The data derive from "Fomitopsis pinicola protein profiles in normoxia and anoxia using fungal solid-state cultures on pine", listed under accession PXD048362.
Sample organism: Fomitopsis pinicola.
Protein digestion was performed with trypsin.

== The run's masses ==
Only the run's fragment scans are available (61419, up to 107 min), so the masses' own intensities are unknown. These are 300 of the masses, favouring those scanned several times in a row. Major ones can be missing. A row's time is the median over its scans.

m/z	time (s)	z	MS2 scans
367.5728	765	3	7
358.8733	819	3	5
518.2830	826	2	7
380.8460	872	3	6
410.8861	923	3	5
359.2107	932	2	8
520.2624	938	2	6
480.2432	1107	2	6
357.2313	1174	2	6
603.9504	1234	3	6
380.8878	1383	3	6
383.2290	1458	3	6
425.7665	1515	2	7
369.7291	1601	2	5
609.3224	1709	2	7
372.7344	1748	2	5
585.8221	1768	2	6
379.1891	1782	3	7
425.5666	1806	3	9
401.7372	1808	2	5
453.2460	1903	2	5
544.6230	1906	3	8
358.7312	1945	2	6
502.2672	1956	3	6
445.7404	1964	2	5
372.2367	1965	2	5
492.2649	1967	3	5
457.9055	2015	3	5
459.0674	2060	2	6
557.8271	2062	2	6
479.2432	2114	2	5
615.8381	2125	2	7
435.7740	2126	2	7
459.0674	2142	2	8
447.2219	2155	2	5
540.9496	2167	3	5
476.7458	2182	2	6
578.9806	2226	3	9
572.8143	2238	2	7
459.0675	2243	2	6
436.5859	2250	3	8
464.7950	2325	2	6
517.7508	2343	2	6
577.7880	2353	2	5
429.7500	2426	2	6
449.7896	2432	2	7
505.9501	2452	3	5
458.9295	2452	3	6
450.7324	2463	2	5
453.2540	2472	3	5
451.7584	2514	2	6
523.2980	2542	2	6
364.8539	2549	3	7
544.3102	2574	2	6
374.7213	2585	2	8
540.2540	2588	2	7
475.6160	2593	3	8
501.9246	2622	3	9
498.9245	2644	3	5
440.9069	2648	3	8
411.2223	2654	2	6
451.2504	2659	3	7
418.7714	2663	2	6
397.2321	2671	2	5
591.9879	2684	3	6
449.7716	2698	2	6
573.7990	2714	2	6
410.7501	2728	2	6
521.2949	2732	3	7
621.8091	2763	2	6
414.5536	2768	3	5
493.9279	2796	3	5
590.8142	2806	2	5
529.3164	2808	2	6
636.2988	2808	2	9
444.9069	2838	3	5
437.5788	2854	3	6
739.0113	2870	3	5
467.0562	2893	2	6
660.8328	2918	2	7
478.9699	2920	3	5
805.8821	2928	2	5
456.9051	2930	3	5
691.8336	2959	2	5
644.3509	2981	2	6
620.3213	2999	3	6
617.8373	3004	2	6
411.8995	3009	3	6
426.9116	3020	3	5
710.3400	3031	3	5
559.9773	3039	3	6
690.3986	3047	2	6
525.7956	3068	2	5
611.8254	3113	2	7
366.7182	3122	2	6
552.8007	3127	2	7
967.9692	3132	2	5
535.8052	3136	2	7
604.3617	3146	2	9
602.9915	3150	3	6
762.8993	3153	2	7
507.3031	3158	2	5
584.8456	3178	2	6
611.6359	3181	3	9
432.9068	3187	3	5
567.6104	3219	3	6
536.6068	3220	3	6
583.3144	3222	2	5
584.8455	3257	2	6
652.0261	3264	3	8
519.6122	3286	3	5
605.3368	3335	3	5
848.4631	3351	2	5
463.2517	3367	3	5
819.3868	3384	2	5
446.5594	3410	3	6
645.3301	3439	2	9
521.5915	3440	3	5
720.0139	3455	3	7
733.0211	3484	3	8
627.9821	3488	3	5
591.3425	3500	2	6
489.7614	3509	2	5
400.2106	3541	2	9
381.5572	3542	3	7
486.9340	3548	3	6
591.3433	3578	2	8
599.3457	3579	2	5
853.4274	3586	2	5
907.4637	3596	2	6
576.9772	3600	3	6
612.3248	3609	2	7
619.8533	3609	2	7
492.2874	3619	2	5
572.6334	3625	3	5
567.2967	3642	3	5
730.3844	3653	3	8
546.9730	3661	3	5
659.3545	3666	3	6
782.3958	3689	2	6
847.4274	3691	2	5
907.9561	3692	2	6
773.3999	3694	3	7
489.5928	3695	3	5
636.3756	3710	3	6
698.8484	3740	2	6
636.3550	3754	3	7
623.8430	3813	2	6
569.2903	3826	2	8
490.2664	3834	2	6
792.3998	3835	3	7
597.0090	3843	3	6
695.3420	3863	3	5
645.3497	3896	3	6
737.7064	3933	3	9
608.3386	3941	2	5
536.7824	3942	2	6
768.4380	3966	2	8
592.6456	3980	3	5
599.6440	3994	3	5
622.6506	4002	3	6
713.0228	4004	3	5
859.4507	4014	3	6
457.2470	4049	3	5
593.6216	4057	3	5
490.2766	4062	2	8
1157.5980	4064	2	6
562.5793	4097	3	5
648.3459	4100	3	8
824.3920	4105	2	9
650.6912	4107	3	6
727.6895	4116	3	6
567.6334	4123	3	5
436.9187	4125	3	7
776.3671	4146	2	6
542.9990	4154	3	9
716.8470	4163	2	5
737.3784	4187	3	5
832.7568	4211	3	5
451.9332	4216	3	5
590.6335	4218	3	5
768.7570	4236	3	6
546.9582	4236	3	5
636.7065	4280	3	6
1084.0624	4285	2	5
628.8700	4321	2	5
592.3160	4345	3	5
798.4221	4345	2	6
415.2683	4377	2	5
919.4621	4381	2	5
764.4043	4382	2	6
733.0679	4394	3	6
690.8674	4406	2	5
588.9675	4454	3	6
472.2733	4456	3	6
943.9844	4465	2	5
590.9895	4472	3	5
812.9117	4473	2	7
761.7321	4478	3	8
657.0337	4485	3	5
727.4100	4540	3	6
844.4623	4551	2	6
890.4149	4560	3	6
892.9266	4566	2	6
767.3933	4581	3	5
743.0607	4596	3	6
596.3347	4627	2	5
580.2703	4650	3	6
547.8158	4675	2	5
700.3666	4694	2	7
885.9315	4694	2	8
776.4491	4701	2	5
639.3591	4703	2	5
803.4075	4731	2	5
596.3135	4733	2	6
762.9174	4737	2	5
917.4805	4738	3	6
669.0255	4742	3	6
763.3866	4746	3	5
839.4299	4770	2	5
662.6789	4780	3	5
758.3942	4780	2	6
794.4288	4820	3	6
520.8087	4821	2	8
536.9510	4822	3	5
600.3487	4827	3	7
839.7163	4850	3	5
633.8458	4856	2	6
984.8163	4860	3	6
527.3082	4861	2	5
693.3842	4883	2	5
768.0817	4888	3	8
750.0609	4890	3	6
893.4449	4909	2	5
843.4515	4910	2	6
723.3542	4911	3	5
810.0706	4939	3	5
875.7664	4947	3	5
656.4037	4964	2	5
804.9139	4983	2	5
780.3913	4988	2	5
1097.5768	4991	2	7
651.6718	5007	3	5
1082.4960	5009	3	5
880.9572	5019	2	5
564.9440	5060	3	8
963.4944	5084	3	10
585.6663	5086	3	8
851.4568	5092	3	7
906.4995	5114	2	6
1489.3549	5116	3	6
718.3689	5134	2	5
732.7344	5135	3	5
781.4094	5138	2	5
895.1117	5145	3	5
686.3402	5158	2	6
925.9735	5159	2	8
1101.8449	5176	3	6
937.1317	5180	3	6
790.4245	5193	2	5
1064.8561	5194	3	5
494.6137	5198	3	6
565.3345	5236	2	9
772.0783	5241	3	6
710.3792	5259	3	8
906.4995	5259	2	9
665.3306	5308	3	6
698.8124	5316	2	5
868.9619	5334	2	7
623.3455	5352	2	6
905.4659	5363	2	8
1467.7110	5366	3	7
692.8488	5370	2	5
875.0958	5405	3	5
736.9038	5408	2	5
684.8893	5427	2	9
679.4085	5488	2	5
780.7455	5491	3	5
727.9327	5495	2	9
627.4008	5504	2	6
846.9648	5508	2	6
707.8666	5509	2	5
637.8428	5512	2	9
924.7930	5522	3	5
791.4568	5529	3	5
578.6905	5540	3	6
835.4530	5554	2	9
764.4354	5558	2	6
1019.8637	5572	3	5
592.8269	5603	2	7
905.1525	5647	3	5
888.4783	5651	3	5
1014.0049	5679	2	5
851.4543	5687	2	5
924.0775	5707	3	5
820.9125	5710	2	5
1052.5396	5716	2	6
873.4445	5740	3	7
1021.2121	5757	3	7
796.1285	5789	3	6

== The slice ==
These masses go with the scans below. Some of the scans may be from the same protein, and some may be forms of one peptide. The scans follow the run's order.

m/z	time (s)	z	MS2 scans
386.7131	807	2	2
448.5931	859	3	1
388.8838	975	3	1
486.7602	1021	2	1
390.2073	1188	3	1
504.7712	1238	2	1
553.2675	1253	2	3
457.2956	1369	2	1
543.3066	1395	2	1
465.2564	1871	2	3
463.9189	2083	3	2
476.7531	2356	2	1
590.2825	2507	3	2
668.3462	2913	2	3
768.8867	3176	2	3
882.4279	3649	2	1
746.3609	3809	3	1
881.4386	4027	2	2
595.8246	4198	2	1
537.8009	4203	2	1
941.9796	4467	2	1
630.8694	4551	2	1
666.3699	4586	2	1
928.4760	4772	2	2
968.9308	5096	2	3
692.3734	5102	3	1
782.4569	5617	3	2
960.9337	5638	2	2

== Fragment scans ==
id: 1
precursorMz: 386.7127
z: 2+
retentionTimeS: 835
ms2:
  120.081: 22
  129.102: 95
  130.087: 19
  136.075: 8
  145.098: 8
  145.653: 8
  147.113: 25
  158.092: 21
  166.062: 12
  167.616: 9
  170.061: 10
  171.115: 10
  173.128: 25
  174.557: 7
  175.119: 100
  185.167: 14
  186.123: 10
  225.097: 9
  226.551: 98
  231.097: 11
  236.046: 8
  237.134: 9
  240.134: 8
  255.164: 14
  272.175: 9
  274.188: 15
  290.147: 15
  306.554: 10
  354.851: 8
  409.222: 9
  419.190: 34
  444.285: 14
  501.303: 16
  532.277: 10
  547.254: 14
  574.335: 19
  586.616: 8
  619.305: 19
Leading candidate: no confident match

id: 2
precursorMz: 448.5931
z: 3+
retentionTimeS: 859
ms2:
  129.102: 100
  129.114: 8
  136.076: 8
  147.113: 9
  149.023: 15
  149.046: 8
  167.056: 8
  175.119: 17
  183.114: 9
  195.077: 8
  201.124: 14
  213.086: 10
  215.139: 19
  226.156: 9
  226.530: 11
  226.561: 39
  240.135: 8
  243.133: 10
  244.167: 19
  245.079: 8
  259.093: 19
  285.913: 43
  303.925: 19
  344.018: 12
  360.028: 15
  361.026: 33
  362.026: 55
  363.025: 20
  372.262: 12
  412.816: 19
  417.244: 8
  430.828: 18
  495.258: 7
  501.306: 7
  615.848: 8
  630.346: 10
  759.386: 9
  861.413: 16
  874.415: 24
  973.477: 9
Leading candidate: IKIKNDSQIER (0.90)
From: FAD/NAD-binding domain-containing protein (FOMPIDRAFT_161661, S8FBB3, Fomitopsis schrenkii)
Fragment ions: y(1) (175.119) | y(3) (417.244) | y(7) (861.413) | y(8)(2+) (495.258) | y(10)(2+) (615.848) | immonium R (129.114)

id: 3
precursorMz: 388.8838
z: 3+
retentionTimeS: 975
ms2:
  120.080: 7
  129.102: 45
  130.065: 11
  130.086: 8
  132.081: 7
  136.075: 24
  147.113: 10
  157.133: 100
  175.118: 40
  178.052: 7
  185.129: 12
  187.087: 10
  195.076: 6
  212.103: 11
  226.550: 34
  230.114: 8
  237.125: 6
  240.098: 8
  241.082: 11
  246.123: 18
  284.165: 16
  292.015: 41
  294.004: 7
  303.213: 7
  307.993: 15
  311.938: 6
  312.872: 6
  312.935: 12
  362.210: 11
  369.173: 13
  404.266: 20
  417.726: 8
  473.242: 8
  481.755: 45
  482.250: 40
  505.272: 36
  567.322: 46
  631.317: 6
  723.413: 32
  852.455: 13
Leading candidate: AIQEGVYTKR (0.99)
From: FAD/NAD-binding domain-containing protein (FOMPIDRAFT_161661, S8FBB3, Fomitopsis schrenkii)
Fragment ions: y(1) (175.118) | y(2) (303.213) | y(4) (567.322) | y(4)(2+) (284.165) | y(6) (723.413) | y(6)(2+) (362.210) | y(7) (852.455) | b(2) (185.129) | y(7)-18(2+) (417.726) | y(8)-18(2+) (481.755) | y(8)-17(2+) (482.250) | a(2) (157.133) | immonium Y (136.075)

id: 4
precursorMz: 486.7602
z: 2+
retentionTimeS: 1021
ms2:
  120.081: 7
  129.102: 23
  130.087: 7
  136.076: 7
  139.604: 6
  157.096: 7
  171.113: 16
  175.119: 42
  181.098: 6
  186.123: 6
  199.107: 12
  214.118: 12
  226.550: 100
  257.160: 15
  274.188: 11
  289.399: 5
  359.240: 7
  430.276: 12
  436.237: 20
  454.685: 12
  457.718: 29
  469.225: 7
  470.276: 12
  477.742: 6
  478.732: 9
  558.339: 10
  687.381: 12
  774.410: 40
Leading candidate: TPSEQAALR (0.99)
From: Uncharacterized protein (FOMPIDRAFT_1132135, S8DQM1, Fomitopsis schrenkii)
Fragment ions: y(1) (175.119) | y(3) (359.240) | y(4) (430.276) | y(5) (558.339) | y(6) (687.381) | y(7) (774.410) | y(8)(2+) (436.237) | b(2) (199.107) | b(2)-18 (181.098) | a(2) (171.113)

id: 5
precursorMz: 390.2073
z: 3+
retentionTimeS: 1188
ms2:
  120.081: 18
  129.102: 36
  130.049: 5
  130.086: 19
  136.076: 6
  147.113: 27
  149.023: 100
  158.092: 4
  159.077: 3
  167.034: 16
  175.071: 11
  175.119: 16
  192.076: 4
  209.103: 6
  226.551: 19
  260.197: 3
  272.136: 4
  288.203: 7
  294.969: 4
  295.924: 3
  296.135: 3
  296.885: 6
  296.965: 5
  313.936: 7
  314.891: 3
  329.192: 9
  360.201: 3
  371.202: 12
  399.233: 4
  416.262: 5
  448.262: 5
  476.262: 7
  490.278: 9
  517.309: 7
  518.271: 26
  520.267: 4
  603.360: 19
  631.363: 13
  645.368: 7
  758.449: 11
Leading candidate: DSAHLQTQLR (0.99)
From: Uncharacterized protein (FOMPIDRAFT_1132135, S8DQM1, Fomitopsis schrenkii)
Fragment ions: y(1) (175.119) | y(2) (288.203) | y(3) (416.262) | y(4) (517.309) | y(5) (645.368) | y(6) (758.449) | y(7)(2+) (448.262) | y(1)-17 (158.092) | y(3)-17 (399.233) | a(2) (175.071)

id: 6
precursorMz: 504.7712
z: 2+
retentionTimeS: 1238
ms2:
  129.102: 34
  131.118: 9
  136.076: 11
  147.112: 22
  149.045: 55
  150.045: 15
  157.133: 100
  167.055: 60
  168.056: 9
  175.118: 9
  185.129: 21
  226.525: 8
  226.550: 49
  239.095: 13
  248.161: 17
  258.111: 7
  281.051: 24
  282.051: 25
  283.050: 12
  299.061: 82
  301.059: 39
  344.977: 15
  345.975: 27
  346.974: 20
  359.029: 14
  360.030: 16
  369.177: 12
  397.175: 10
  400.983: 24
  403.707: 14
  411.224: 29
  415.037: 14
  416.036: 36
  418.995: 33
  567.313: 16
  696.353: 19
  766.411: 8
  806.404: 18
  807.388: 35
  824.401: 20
Relative to scan 3, the neutral mass is about 156.10 Da lighter. Shared peaks include scan 3's b(2). Shifted by that mass: scan 3's y(2) to 147.112 (y(1) here), y(4) to 411.224 (y(3) here), y(6) to 567.313 (y(5) here), y(7) to 696.353 (y(6) here).
Leading candidate: AIQEGVYTK (0.99)
From: FAD/NAD-binding domain-containing protein (FOMPIDRAFT_161661, S8FBB3, Fomitopsis schrenkii)
Fragment ions: y(1) (147.112) | y(2) (248.161) | y(3) (411.224) | y(5) (567.313) | y(6) (696.353) | y(7) (824.401) | b(2) (185.129) | y(1)-18 (129.102) | y(7)-18 (806.404) | y(7)-17 (807.388) | y(7)-18(2+) (403.707) | a(2) (157.133) | immonium Y (136.076)

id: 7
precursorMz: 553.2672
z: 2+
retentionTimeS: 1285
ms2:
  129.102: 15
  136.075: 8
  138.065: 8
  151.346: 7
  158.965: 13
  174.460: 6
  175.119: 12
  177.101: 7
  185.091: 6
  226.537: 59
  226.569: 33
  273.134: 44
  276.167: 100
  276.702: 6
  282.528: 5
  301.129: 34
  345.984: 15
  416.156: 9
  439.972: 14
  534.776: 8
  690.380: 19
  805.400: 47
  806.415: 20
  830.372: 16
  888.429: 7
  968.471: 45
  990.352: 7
Leading candidate: HYDSLVDTR (0.99)
From: Uncharacterized protein (FOMPIDRAFT_1132135, S8DQM1, Fomitopsis schrenkii)
Fragment ions: y(1) (175.119) | y(2) (276.167) | y(6) (690.380) | y(7) (805.400) | y(8) (968.471) | b(2) (301.129) | b(3) (416.156) | b(7) (830.372) | a(2) (273.134) | immonium Y (136.075)

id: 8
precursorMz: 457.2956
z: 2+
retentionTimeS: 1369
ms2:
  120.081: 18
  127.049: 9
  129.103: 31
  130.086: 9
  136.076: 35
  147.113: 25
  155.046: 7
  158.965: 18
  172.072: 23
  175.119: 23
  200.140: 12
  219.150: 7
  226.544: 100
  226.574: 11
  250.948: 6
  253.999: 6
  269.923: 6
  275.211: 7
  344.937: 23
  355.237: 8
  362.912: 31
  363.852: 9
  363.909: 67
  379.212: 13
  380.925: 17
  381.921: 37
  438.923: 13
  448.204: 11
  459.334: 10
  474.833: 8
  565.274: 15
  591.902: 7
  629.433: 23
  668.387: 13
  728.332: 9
Leading candidate: GNLGIALKK (0.90)
From: Uncharacterized protein (FOMPIDRAFT_1132135, S8DQM1, Fomitopsis schrenkii)
Fragment ions: y(1) (147.113) | y(2) (275.211) | y(4) (459.334) | y(6) (629.433) | b(2) (172.072) | y(1)-18 (129.103) | y(1)-17 (130.086) | b(2)-17 (155.046)

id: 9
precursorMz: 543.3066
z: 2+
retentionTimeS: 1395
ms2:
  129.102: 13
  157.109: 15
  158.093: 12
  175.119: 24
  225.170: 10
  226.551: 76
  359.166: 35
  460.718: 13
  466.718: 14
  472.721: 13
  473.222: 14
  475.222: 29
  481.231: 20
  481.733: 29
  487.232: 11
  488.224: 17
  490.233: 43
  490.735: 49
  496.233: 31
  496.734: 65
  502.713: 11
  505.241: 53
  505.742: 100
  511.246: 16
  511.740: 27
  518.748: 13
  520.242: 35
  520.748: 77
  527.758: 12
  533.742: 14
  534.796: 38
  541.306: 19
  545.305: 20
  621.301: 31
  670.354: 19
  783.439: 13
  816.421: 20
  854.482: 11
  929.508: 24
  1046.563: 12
Leading candidate: RLVGDELAGR (0.99)
From: FAD/NAD-binding domain-containing protein (FOMPIDRAFT_161661, S8FBB3, Fomitopsis schrenkii)
Fragment ions: y(1) (175.119) | y(5) (545.305) | y(8) (816.421) | y(9) (929.508) | b(5) (541.306) | b(6) (670.354) | b(7) (783.439) | b(8) (854.482) | y(1)-18 (157.109) | y(1)-17 (158.093) | precursor-17(2+) (534.796)

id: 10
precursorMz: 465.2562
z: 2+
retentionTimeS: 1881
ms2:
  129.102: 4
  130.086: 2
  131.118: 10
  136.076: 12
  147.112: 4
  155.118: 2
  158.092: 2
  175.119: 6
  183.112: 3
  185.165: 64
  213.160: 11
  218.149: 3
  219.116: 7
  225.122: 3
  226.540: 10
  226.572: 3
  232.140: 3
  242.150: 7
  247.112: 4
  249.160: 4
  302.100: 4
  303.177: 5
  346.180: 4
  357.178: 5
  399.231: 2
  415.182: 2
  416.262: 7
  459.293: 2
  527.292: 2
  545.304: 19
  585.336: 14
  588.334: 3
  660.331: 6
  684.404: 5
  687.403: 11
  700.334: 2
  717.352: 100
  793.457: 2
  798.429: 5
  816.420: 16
Relative to scan 9, this peptide measures about 156.10 Da lighter. Recurring here: scan 9's y(1), y(5) and y(8).
Leading candidate: LVGDELAGR (0.99)
From: FAD/NAD-binding domain-containing protein (FOMPIDRAFT_161661, S8FBB3, Fomitopsis schrenkii)
Fragment ions: y(1) (175.119) | y(2) (232.140) | y(3) (303.177) | y(4) (416.262) | y(5) (545.304) | y(6) (660.331) | y(7) (717.352) | y(8) (816.420) | b(2) (213.160) | y(1)-17 (158.092) | y(4)-17 (399.231) | y(5)-18 (527.292) | a(2) (185.165) | int(LAG) (242.150) | int(GDE) (302.100) | int(GDEL) (415.182)

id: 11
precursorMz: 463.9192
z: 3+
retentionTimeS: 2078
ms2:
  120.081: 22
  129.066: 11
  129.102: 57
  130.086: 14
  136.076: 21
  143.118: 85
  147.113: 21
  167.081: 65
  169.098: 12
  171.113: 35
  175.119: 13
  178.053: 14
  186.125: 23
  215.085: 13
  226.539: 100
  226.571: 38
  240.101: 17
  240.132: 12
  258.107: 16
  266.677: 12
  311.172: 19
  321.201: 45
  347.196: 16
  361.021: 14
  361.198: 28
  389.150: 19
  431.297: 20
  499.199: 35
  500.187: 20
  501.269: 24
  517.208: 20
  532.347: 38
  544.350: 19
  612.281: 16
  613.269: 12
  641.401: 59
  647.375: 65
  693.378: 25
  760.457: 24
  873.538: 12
Leading candidate: QMEQLLDTGKVK (0.99)
From: NADP-dependent oxidoreductase domain-containing protein (FOMPIDRAFT_1126072, S8FK81, Fomitopsis schrenkii)
Fragment ions: y(1) (147.113) | y(4) (431.297) | y(5) (532.347) | y(5)(2+) (266.677) | y(6) (647.375) | y(7) (760.457) | y(8) (873.538) | b(3) (389.150) | b(4) (517.208) | y(1)-18 (129.102) | y(1)-17 (130.086) | b(4)-18 (499.199) | b(4)-17 (500.187) | b(5)-18 (612.281) | b(5)-17 (613.269)

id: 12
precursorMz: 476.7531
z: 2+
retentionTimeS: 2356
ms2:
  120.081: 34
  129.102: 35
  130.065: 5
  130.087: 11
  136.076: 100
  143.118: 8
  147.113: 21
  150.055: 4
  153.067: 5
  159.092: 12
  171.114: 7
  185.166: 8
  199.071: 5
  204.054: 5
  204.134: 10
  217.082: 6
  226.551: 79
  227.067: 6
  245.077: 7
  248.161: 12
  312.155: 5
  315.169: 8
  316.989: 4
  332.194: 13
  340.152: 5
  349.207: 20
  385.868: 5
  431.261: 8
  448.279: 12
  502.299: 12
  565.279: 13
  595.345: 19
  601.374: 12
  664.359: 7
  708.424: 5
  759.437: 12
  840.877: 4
Leading candidate: EDIFVTTK (0.99)
From: NADP-dependent oxidoreductase domain-containing protein (FOMPIDRAFT_1126072, S8FK81, Fomitopsis schrenkii)
Fragment ions: y(1) (147.113) | y(2) (248.161) | y(3) (349.207) | y(4) (448.279) | y(5) (595.345) | y(6) (708.424) | b(2) (245.077) | y(1)-18 (129.102) | y(1)-17 (130.087) | b(2)-18 (227.067) | b(3)-18 (340.152) | a(2) (217.082) | immonium F (120.081)

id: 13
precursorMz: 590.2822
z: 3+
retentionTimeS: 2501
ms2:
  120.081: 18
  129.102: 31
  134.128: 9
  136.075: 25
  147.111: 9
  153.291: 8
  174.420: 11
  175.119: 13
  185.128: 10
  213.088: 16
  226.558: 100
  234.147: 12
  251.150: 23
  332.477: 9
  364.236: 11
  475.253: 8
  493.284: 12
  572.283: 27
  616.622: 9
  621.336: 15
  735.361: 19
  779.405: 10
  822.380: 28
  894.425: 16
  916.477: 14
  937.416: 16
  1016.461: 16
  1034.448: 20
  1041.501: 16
Leading candidate: HLIEQNPDSYAYYR (0.99)
From: Uncharacterized protein (FOMPIDRAFT_1132135, S8DQM1, Fomitopsis schrenkii)
Fragment ions: y(1) (175.119) | y(4) (572.283) | y(6) (822.380) | y(7) (937.416) | y(8) (1034.448) | b(2) (251.150) | b(3) (364.236) | b(4) (493.284) | b(5) (621.336) | int(PD) (213.088) | immonium Y (136.075)

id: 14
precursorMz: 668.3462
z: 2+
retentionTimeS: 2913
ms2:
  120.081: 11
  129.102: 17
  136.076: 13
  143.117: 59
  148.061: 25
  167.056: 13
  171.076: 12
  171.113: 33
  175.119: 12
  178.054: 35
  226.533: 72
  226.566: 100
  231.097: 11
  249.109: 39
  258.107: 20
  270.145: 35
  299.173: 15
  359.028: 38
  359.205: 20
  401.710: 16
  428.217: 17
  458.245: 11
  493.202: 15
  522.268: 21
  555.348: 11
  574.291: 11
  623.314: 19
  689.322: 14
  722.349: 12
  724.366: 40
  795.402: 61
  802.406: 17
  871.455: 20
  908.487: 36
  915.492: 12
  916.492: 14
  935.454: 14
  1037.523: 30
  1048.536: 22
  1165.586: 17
Leading candidate: GLQELATTYPSR (0.99)
From: NAD-binding protein (FOMPIDRAFT_129975, S8DQK9, Fomitopsis schrenkii)
Fragment ions: y(1) (175.119) | y(3) (359.205) | y(4) (522.268) | y(5) (623.314) | y(6) (724.366) | y(7) (795.402) | y(8) (908.487) | y(9) (1037.523) | y(10) (1165.586) | b(2) (171.113) | b(3) (299.173) | b(4) (428.217) | y(10)-18(2+) (574.291) | a(2) (143.117) | int(QE) (258.107) | immonium Y (136.076)

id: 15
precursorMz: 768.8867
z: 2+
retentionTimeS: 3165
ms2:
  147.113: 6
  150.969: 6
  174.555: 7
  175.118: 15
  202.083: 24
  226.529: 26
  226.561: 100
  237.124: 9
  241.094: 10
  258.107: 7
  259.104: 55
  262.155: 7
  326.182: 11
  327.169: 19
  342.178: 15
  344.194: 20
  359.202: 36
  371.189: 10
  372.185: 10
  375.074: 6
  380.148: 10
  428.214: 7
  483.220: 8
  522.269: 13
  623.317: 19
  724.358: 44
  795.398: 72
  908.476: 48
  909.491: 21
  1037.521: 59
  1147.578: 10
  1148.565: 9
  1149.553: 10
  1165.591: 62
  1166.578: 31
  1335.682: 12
Against scan 14, the neutral mass is about 201.08 Da heavier. Shared peaks include that scan's y(3), y(4), y(5), y(6), y(7), y(8), y(9) and y(10). Shifted by that mass: that scan's b(2) to 372.185 (b(4) here).
Leading candidate: SNGLQELATTYPSR (0.99)
From: NAD-binding protein (FOMPIDRAFT_129975, S8DQK9, Fomitopsis schrenkii)
Fragment ions: y(1) (175.118) | y(2) (262.155) | y(3) (359.202) | y(4) (522.269) | y(5) (623.317) | y(6) (724.358) | y(7) (795.398) | y(8) (908.476) | y(9) (1037.521) | y(10) (1165.591) | y(12) (1335.682) | b(2) (202.083) | b(3) (259.104) | b(4) (372.185) | y(3)-17 (342.178) | y(10)-18 (1147.578) | y(10)-17 (1148.565) | b(3)-18 (241.094) | b(5)-17 (483.220) | a(4) (344.194) | int(QE) (258.107) | int(LQE) (371.189) | int(GLQE) (428.214)

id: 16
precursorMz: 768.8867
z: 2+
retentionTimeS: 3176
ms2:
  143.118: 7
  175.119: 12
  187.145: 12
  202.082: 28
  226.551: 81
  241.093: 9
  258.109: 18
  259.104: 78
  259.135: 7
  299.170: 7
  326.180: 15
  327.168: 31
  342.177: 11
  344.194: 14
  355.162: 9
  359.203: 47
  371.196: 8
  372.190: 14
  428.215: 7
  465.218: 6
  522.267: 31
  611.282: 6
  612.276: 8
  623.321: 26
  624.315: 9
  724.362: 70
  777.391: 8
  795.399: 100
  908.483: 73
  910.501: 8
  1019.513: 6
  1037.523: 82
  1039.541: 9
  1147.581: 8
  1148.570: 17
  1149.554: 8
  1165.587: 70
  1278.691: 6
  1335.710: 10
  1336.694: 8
The same precursor as scan 15 and at about the same time. The peaks in common include that scan's y(3), y(4), y(5), y(6), y(7), y(8), y(9) and y(10).
Leading candidate: SNGLQELATTYPSR (0.99)
From: NAD-binding protein (FOMPIDRAFT_129975, S8DQK9, Fomitopsis schrenkii)
Fragment ions: y(1) (175.119) | y(3) (359.203) | y(4) (522.267) | y(5) (623.321) | y(6) (724.362) | y(7) (795.399) | y(8) (908.483) | y(9) (1037.523) | y(10) (1165.587) | b(2) (202.082) | b(3) (259.104) | b(4) (372.190) | y(3)-17 (342.177) | y(7)-18 (777.391) | y(9)-18 (1019.513) | y(10)-18 (1147.581) | y(10)-17 (1148.570) | b(3)-18 (241.093) | b(4)-17 (355.162) | b(6)-18 (611.282) | a(4) (344.194) | int(QE) (258.109) | int(GLQ) (299.170) | int(LQE) (371.196) | int(GLQE) (428.215)

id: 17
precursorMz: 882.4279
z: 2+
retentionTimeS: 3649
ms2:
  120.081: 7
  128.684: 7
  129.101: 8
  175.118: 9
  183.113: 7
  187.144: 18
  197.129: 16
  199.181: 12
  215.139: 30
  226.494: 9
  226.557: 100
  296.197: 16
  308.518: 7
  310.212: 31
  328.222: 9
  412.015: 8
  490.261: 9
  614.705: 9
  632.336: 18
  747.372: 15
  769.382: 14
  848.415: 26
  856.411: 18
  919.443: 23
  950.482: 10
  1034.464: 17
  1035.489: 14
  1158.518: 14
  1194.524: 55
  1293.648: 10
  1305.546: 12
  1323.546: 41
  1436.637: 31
Leading candidate: LTILEC[Carbamidomethyl]DATDAASVER (0.99)
From: a variant or close relative of NAD-binding protein (FOMPIDRAFT_129975, S8DQK9, Fomitopsis schrenkii)
Fragment ions: y(1) (175.118) | y(4) (490.261) | y(6) (632.336) | y(7) (747.372) | y(8) (848.415) | y(9) (919.443) | y(10) (1034.464) | y(11) (1194.524) | y(12) (1323.546) | y(13) (1436.637) | b(2) (215.139) | b(3) (328.222) | y(12)-18 (1305.546) | b(2)-18 (197.129) | b(3)-18 (310.212) | a(2) (187.144)

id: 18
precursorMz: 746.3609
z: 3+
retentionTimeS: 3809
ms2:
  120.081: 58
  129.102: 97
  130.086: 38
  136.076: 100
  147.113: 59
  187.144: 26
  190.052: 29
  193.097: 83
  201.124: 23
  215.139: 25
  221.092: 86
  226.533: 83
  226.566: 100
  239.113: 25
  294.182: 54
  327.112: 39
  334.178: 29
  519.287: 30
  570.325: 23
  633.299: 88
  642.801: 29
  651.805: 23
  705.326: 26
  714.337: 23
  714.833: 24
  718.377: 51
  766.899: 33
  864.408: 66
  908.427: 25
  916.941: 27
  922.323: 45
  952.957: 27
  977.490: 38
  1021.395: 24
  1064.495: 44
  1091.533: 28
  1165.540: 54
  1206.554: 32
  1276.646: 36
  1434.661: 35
Leading candidate: GYLANNGIDLDNITEDTRDK (0.99)
From: Uncharacterized protein (FOMPIDRAFT_1132135, S8DQM1, Fomitopsis schrenkii)
Fragment ions: y(1) (147.113) | y(4) (519.287) | y(7) (864.408) | y(8) (977.490) | y(9) (1091.533) | y(10) (1206.554) | y(12) (1434.661) | y(16)(2+) (916.941) | b(2) (221.092) | b(3) (334.178) | b(6) (633.299) | y(1)-18 (129.102) | y(1)-17 (130.086) | y(11)-17(2+) (651.805) | y(16)-17(2+) (908.427) | a(2) (193.097) | int(IT-28) (187.144) | int(IT) (215.139) | immonium Y (136.076)

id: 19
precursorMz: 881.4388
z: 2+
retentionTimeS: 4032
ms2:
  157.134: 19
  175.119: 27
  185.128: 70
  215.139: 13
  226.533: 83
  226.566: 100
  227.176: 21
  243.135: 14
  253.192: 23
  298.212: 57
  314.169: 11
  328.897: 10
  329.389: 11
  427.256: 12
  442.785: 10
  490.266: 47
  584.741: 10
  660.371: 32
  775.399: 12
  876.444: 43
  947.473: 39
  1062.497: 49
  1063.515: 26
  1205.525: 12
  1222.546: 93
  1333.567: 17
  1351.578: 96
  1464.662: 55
Leading candidate: LAILEC[Carbamidomethyl]DATDAVSVER (0.99)
From: NAD-binding protein (FOMPIDRAFT_129975, S8DQK9, Fomitopsis schrenkii)
Fragment ions: y(1) (175.119) | y(4) (490.266) | y(6) (660.371) | y(7) (775.399) | y(8) (876.444) | y(9) (947.473) | y(10) (1062.497) | y(11) (1222.546) | y(12) (1351.578) | y(13) (1464.662) | b(2) (185.128) | b(3) (298.212) | y(11)-17 (1205.525) | y(12)-18 (1333.567) | a(2) (157.134) | int(LE-28) (215.139) | int(IL) (227.176) | int(LE) (243.135) | int(AILE) (427.256)

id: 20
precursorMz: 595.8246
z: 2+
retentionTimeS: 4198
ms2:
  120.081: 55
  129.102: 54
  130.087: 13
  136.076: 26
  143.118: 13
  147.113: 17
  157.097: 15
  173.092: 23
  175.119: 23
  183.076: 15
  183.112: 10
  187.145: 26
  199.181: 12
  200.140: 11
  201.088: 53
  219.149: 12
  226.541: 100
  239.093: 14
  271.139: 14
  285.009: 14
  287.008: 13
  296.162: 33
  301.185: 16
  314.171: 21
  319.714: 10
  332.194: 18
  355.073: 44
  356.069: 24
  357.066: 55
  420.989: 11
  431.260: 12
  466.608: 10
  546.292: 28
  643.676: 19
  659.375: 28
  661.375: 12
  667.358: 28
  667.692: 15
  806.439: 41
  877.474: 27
Leading candidate: EALAFLDVNAK (0.99)
From: Uncharacterized protein (FOMPIDRAFT_1132135, S8DQM1, Fomitopsis schrenkii)
Fragment ions: y(1) (147.113) | y(3) (332.194) | y(4) (431.260) | y(5) (546.292) | y(6) (659.375) | y(7) (806.439) | y(8) (877.474) | b(2) (201.088) | b(3) (314.171) | y(1)-18 (129.102) | y(1)-17 (130.087) | y(2)-18 (200.140) | b(2)-18 (183.076) | b(3)-18 (296.162) | a(2) (173.092) | immonium F (120.081)

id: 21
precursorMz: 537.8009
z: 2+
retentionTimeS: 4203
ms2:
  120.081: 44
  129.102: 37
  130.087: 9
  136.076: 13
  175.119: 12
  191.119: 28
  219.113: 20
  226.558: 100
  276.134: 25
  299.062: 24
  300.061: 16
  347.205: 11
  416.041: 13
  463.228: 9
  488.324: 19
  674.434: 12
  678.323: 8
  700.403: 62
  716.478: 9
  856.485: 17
Leading candidate: AFGVPDSILR (0.99)
From: Small ribosomal subunit protein mS29 (FOMPIDRAFT_1022642, S8FP50, Fomitopsis schrenkii)
Fragment ions: y(1) (175.119) | y(4) (488.324) | y(6) (700.403) | y(8) (856.485) | b(2) (219.113) | b(3) (276.134) | a(2) (191.119) | immonium F (120.081)

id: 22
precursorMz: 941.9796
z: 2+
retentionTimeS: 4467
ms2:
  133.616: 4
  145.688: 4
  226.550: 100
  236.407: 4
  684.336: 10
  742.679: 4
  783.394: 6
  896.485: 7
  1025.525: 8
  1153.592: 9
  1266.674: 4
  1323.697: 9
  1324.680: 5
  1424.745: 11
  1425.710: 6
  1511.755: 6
Leading candidate: VANSSTGLQELVATYSSR (0.99)
From: a variant or close relative of NAD-binding protein (FOMPIDRAFT_129975, S8DQK9, Fomitopsis schrenkii)
Fragment ions: y(6) (684.336) | y(7) (783.394) | y(8) (896.485) | y(9) (1025.525) | y(10) (1153.592) | y(11) (1266.674) | y(12) (1323.697) | y(13) (1424.745) | y(14) (1511.755)

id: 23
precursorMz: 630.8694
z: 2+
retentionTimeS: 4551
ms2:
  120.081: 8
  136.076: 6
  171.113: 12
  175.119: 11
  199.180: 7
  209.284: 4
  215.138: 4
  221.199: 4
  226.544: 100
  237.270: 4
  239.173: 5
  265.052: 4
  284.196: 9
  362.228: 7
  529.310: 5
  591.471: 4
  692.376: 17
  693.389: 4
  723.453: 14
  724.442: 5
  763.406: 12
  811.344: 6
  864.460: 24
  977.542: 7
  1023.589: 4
Leading candidate: GILITAYSPLGR (0.50) / GILLTAYSPLGR (0.50)
The sequence fits with Ile and with Leu.
From: NADP-dependent oxidoreductase domain-containing protein (FOMPIDRAFT_1126072, S8FK81, Fomitopsis schrenkii)
Fragment ions, assuming the first: y(1) (175.119) | y(5) (529.310) | y(6) (692.376) | y(7) (763.406) | y(8) (864.460) | y(9) (977.542) | b(2) (171.113) | b(3) (284.196) | immonium Y (136.076)

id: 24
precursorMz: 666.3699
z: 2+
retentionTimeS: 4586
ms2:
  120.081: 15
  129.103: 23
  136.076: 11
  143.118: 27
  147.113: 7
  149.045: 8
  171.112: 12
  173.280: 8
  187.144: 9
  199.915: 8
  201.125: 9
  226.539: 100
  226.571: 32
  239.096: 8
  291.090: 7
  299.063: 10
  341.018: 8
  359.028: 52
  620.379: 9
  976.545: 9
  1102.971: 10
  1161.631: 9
Leading candidate: GIGQENLFNVLK (0.90)
From: Rab-GAP TBC domain-containing protein (FOMPIDRAFT_1039829, S8EIH8, Fomitopsis schrenkii)
Fragment ions: y(1) (147.113) | y(5) (620.379) | y(8) (976.545) | y(10) (1161.631) | b(2) (171.112) | y(1)-18 (129.103) | a(2) (143.118) | immonium F (120.081)

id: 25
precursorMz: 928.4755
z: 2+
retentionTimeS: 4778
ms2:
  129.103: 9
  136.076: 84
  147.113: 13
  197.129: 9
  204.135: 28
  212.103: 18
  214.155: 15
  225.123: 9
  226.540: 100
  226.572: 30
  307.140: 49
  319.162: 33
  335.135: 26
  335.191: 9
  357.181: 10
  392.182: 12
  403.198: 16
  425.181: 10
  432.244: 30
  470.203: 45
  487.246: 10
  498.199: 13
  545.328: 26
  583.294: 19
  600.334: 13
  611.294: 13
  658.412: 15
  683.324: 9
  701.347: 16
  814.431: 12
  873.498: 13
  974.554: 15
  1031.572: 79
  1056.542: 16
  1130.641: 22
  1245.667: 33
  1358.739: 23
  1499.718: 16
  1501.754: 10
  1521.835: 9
Leading candidate: GGGYYLDVGTSQLIIDGK (0.99)
From: FAD/NAD-binding domain-containing protein (FOMPIDRAFT_161661, S8FBB3, Fomitopsis schrenkii)
Fragment ions: y(1) (147.113) | y(2) (204.135) | y(3) (319.162) | y(4) (432.244) | y(5) (545.328) | y(6) (658.412) | y(8) (873.498) | y(9) (974.554) | y(10) (1031.572) | y(11) (1130.641) | y(12) (1245.667) | y(13) (1358.739) | b(4) (335.135) | b(5) (498.199) | y(1)-18 (129.103) | a(4) (307.140) | a(5) (470.203) | int(YLD) (392.182) | immonium Y (136.076)

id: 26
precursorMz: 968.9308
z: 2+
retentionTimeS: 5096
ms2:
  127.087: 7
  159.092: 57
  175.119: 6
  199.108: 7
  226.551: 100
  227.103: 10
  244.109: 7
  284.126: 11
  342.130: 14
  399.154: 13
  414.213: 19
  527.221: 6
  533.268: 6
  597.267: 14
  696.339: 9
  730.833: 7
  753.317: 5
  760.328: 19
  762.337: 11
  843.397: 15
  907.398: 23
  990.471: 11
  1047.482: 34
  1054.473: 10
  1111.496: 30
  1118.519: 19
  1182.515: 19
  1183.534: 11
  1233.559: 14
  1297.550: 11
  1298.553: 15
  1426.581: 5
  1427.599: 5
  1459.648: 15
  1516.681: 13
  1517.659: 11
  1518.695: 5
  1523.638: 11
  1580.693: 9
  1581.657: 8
Leading candidate: LGWGPEDAGFFYSSM[Oxidation]TR (0.99)
From: FAD/NAD-binding domain-containing protein (FOMPIDRAFT_161661, S8FBB3, Fomitopsis schrenkii)
Fragment ions: y(1) (175.119) | y(5) (597.267) | y(6) (760.328) | y(7) (907.398) | y(8) (1054.473) | y(9) (1111.496) | y(10) (1182.515) | y(11) (1297.550) | y(12) (1426.581) | y(13) (1523.638) | y(13)(2+) (762.337) | y(14) (1580.693) | b(4) (414.213) | b(13) (1427.599) | y(5)-64 (533.268) | y(7)-64 (843.397) | y(8)-64 (990.471) | y(10)-64 (1118.519) | y(11)-64 (1233.559) | y(13)-64 (1459.648) | y(13)-18(2+) (753.317) | int(PE-28) (199.108) | int(PE) (227.103) | int(GW) (244.109) | int(GPE) (284.126) | int(PED) (342.130) | int(GPED) (399.154) | immonium W (159.092) | y(11) M+1 (1298.553)

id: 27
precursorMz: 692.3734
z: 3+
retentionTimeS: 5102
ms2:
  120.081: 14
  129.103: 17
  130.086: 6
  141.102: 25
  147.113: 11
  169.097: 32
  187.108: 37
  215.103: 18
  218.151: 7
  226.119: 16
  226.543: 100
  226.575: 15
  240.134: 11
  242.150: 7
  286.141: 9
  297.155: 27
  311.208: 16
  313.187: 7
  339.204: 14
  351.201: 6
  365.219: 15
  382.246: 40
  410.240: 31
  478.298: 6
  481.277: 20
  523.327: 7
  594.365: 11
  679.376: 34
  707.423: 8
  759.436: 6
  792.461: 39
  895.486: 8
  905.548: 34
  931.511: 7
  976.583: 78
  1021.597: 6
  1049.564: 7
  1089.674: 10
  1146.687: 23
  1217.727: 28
Leading candidate: DVAAADKELLDNLEKVGFK (0.90)
From: FAD/NAD-binding domain-containing protein (FOMPIDRAFT_161661, S8FBB3, Fomitopsis schrenkii)
Fragment ions: y(1) (147.113) | y(3) (351.201) | y(6) (707.423) | y(9) (1049.564) | y(16)(2+) (895.486) | b(2) (215.103) | b(3) (286.141) | y(1)-18 (129.103) | y(1)-17 (130.086) | a(2) (187.108) | immonium F (120.081)

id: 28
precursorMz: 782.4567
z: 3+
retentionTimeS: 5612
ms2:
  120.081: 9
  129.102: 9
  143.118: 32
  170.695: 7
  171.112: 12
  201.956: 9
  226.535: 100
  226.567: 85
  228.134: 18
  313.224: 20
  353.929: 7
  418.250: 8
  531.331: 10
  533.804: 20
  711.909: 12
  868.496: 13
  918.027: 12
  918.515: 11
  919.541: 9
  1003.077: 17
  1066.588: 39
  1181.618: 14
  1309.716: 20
Leading candidate: GIGLGLVAELLKDPTTHVLATAR (0.90)
From: NAD-binding protein (FOMPIDRAFT_129975, S8DQK9, Fomitopsis schrenkii)
Fragment ions: y(5) (531.331) | y(8) (868.496) | y(10) (1066.588) | y(10)(2+) (533.804) | y(11) (1181.618) | y(12) (1309.716) | y(13)(2+) (711.909) | y(17)(2+) (918.027) | y(19)(2+) (1003.077) | b(2) (171.112) | b(3) (228.134) | a(2) (143.118)

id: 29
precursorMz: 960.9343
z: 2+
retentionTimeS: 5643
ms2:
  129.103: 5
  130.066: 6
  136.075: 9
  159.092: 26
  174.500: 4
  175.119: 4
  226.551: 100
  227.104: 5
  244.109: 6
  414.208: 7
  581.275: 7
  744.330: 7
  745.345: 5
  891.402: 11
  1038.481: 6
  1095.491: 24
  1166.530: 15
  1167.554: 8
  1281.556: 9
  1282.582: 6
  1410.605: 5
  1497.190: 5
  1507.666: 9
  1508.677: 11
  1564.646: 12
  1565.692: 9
Relative to scan 26, this peptide measures about 15.99 Da lighter. Recurring here: scan 26's b(4) and y(1). Moved by the same mass: scan 26's y(5) to 581.275, y(6) to 744.330, y(7) to 891.402, y(8) to 1038.481, y(9) to 1095.491.
Leading candidate: LGWGPEDAGFFYSSMTR (0.99)
From: FAD/NAD-binding domain-containing protein (FOMPIDRAFT_161661, S8FBB3, Fomitopsis schrenkii)
Fragment ions: y(1) (175.119) | y(5) (581.275) | y(6) (744.330) | y(7) (891.402) | y(8) (1038.481) | y(9) (1095.491) | y(10) (1166.530) | y(11) (1281.556) | y(12) (1410.605) | y(13) (1507.666) | y(14) (1564.646) | b(4) (414.208) | int(PE) (227.104) | int(GW) (244.109) | immonium Y (136.075) | immonium W (159.092) | y(13) M+1 (1508.677)

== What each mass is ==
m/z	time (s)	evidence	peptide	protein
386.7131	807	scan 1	unknown	-
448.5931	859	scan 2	IKIKNDSQIER	FAD/NAD-binding domain-containing protein (S8FBB3)
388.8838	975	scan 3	AIQEGVYTKR	FAD/NAD-binding domain-containing protein (S8FBB3)
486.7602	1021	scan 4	TPSEQAALR	Uncharacterized protein (S8DQM1)
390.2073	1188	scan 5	DSAHLQTQLR	Uncharacterized protein (S8DQM1)
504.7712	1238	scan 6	AIQEGVYTK	FAD/NAD-binding domain-containing protein (S8FBB3)
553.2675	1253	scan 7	HYDSLVDTR	Uncharacterized protein (S8DQM1)
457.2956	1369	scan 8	GNLGIALKK	Uncharacterized protein (S8DQM1)
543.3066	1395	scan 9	RLVGDELAGR	FAD/NAD-binding domain-containing protein (S8FBB3)
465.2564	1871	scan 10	LVGDELAGR	FAD/NAD-binding domain-containing protein (S8FBB3)
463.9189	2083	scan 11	QMEQLLDTGKVK	NADP-dependent oxidoreductase domain-containing protein (S8FK81)
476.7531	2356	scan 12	EDIFVTTK	NADP-dependent oxidoreductase domain-containing protein (S8FK81)
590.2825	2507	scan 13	HLIEQNPDSYAYYR	Uncharacterized protein (S8DQM1)
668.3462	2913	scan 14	GLQELATTYPSR	NAD-binding protein (S8DQK9)
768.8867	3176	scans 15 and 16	SNGLQELATTYPSR	NAD-binding protein (S8DQK9)
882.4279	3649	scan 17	LTILEC[Carbamidomethyl]DATDAASVER	a variant or close relative of NAD-binding protein (S8DQK9)
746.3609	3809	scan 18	GYLANNGIDLDNITEDTRDK	Uncharacterized protein (S8DQM1)
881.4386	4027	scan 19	LAILEC[Carbamidomethyl]DATDAVSVER	NAD-binding protein (S8DQK9)
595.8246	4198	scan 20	EALAFLDVNAK	Uncharacterized protein (S8DQM1)
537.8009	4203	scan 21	AFGVPDSILR	Small ribosomal subunit protein mS29 (S8FP50)
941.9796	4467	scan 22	VANSSTGLQELVATYSSR	a variant or close relative of NAD-binding protein (S8DQK9)
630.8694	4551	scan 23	GILITAYSPLGR (I or L uncertain)	NADP-dependent oxidoreductase domain-containing protein (S8FK81)
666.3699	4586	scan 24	GIGQENLFNVLK	Rab-GAP TBC domain-containing protein (S8EIH8)
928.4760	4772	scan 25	GGGYYLDVGTSQLIIDGK	FAD/NAD-binding domain-containing protein (S8FBB3)
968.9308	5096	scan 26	LGWGPEDAGFFYSSM[Oxidation]TR	FAD/NAD-binding domain-containing protein (S8FBB3)
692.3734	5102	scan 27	DVAAADKELLDNLEKVGFK	FAD/NAD-binding domain-containing protein (S8FBB3)
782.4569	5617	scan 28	GIGLGLVAELLKDPTTHVLATAR	NAD-binding protein (S8DQK9)
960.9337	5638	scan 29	LGWGPEDAGFFYSSMTR	FAD/NAD-binding domain-containing protein (S8FBB3)

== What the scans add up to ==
- Scans 2, 3, 6, 9, 10, 25, 26, 27 and 29: 8 peptides of FAD/NAD-binding domain-containing protein (FOMPIDRAFT_161661, S8FBB3, Fomitopsis schrenkii). These scans cover residues 458-522, 556-565 and 613-622 of its 625 residues.
- Scans 4, 5, 7, 8, 13, 18 and 20: 7 peptides of Uncharacterized protein (FOMPIDRAFT_1132135, S8DQM1, Fomitopsis schrenkii). These scans cover residues 120-138, 208-218, 250-283, 510-518 and 833-841 of its 861 residues.
- Scans 11, 12 and 23: 3 peptides of NADP-dependent oxidoreductase domain-containing protein (FOMPIDRAFT_1126072, S8FK81, Fomitopsis schrenkii). These scans cover residues 79-86, 143-154 and 201-212 of its 329 residues.
- Scans 14, 15, 16, 17, 19, 22 and 28: 6 peptides of NAD-binding protein (FOMPIDRAFT_129975, S8DQK9, Fomitopsis schrenkii) or of its close relatives.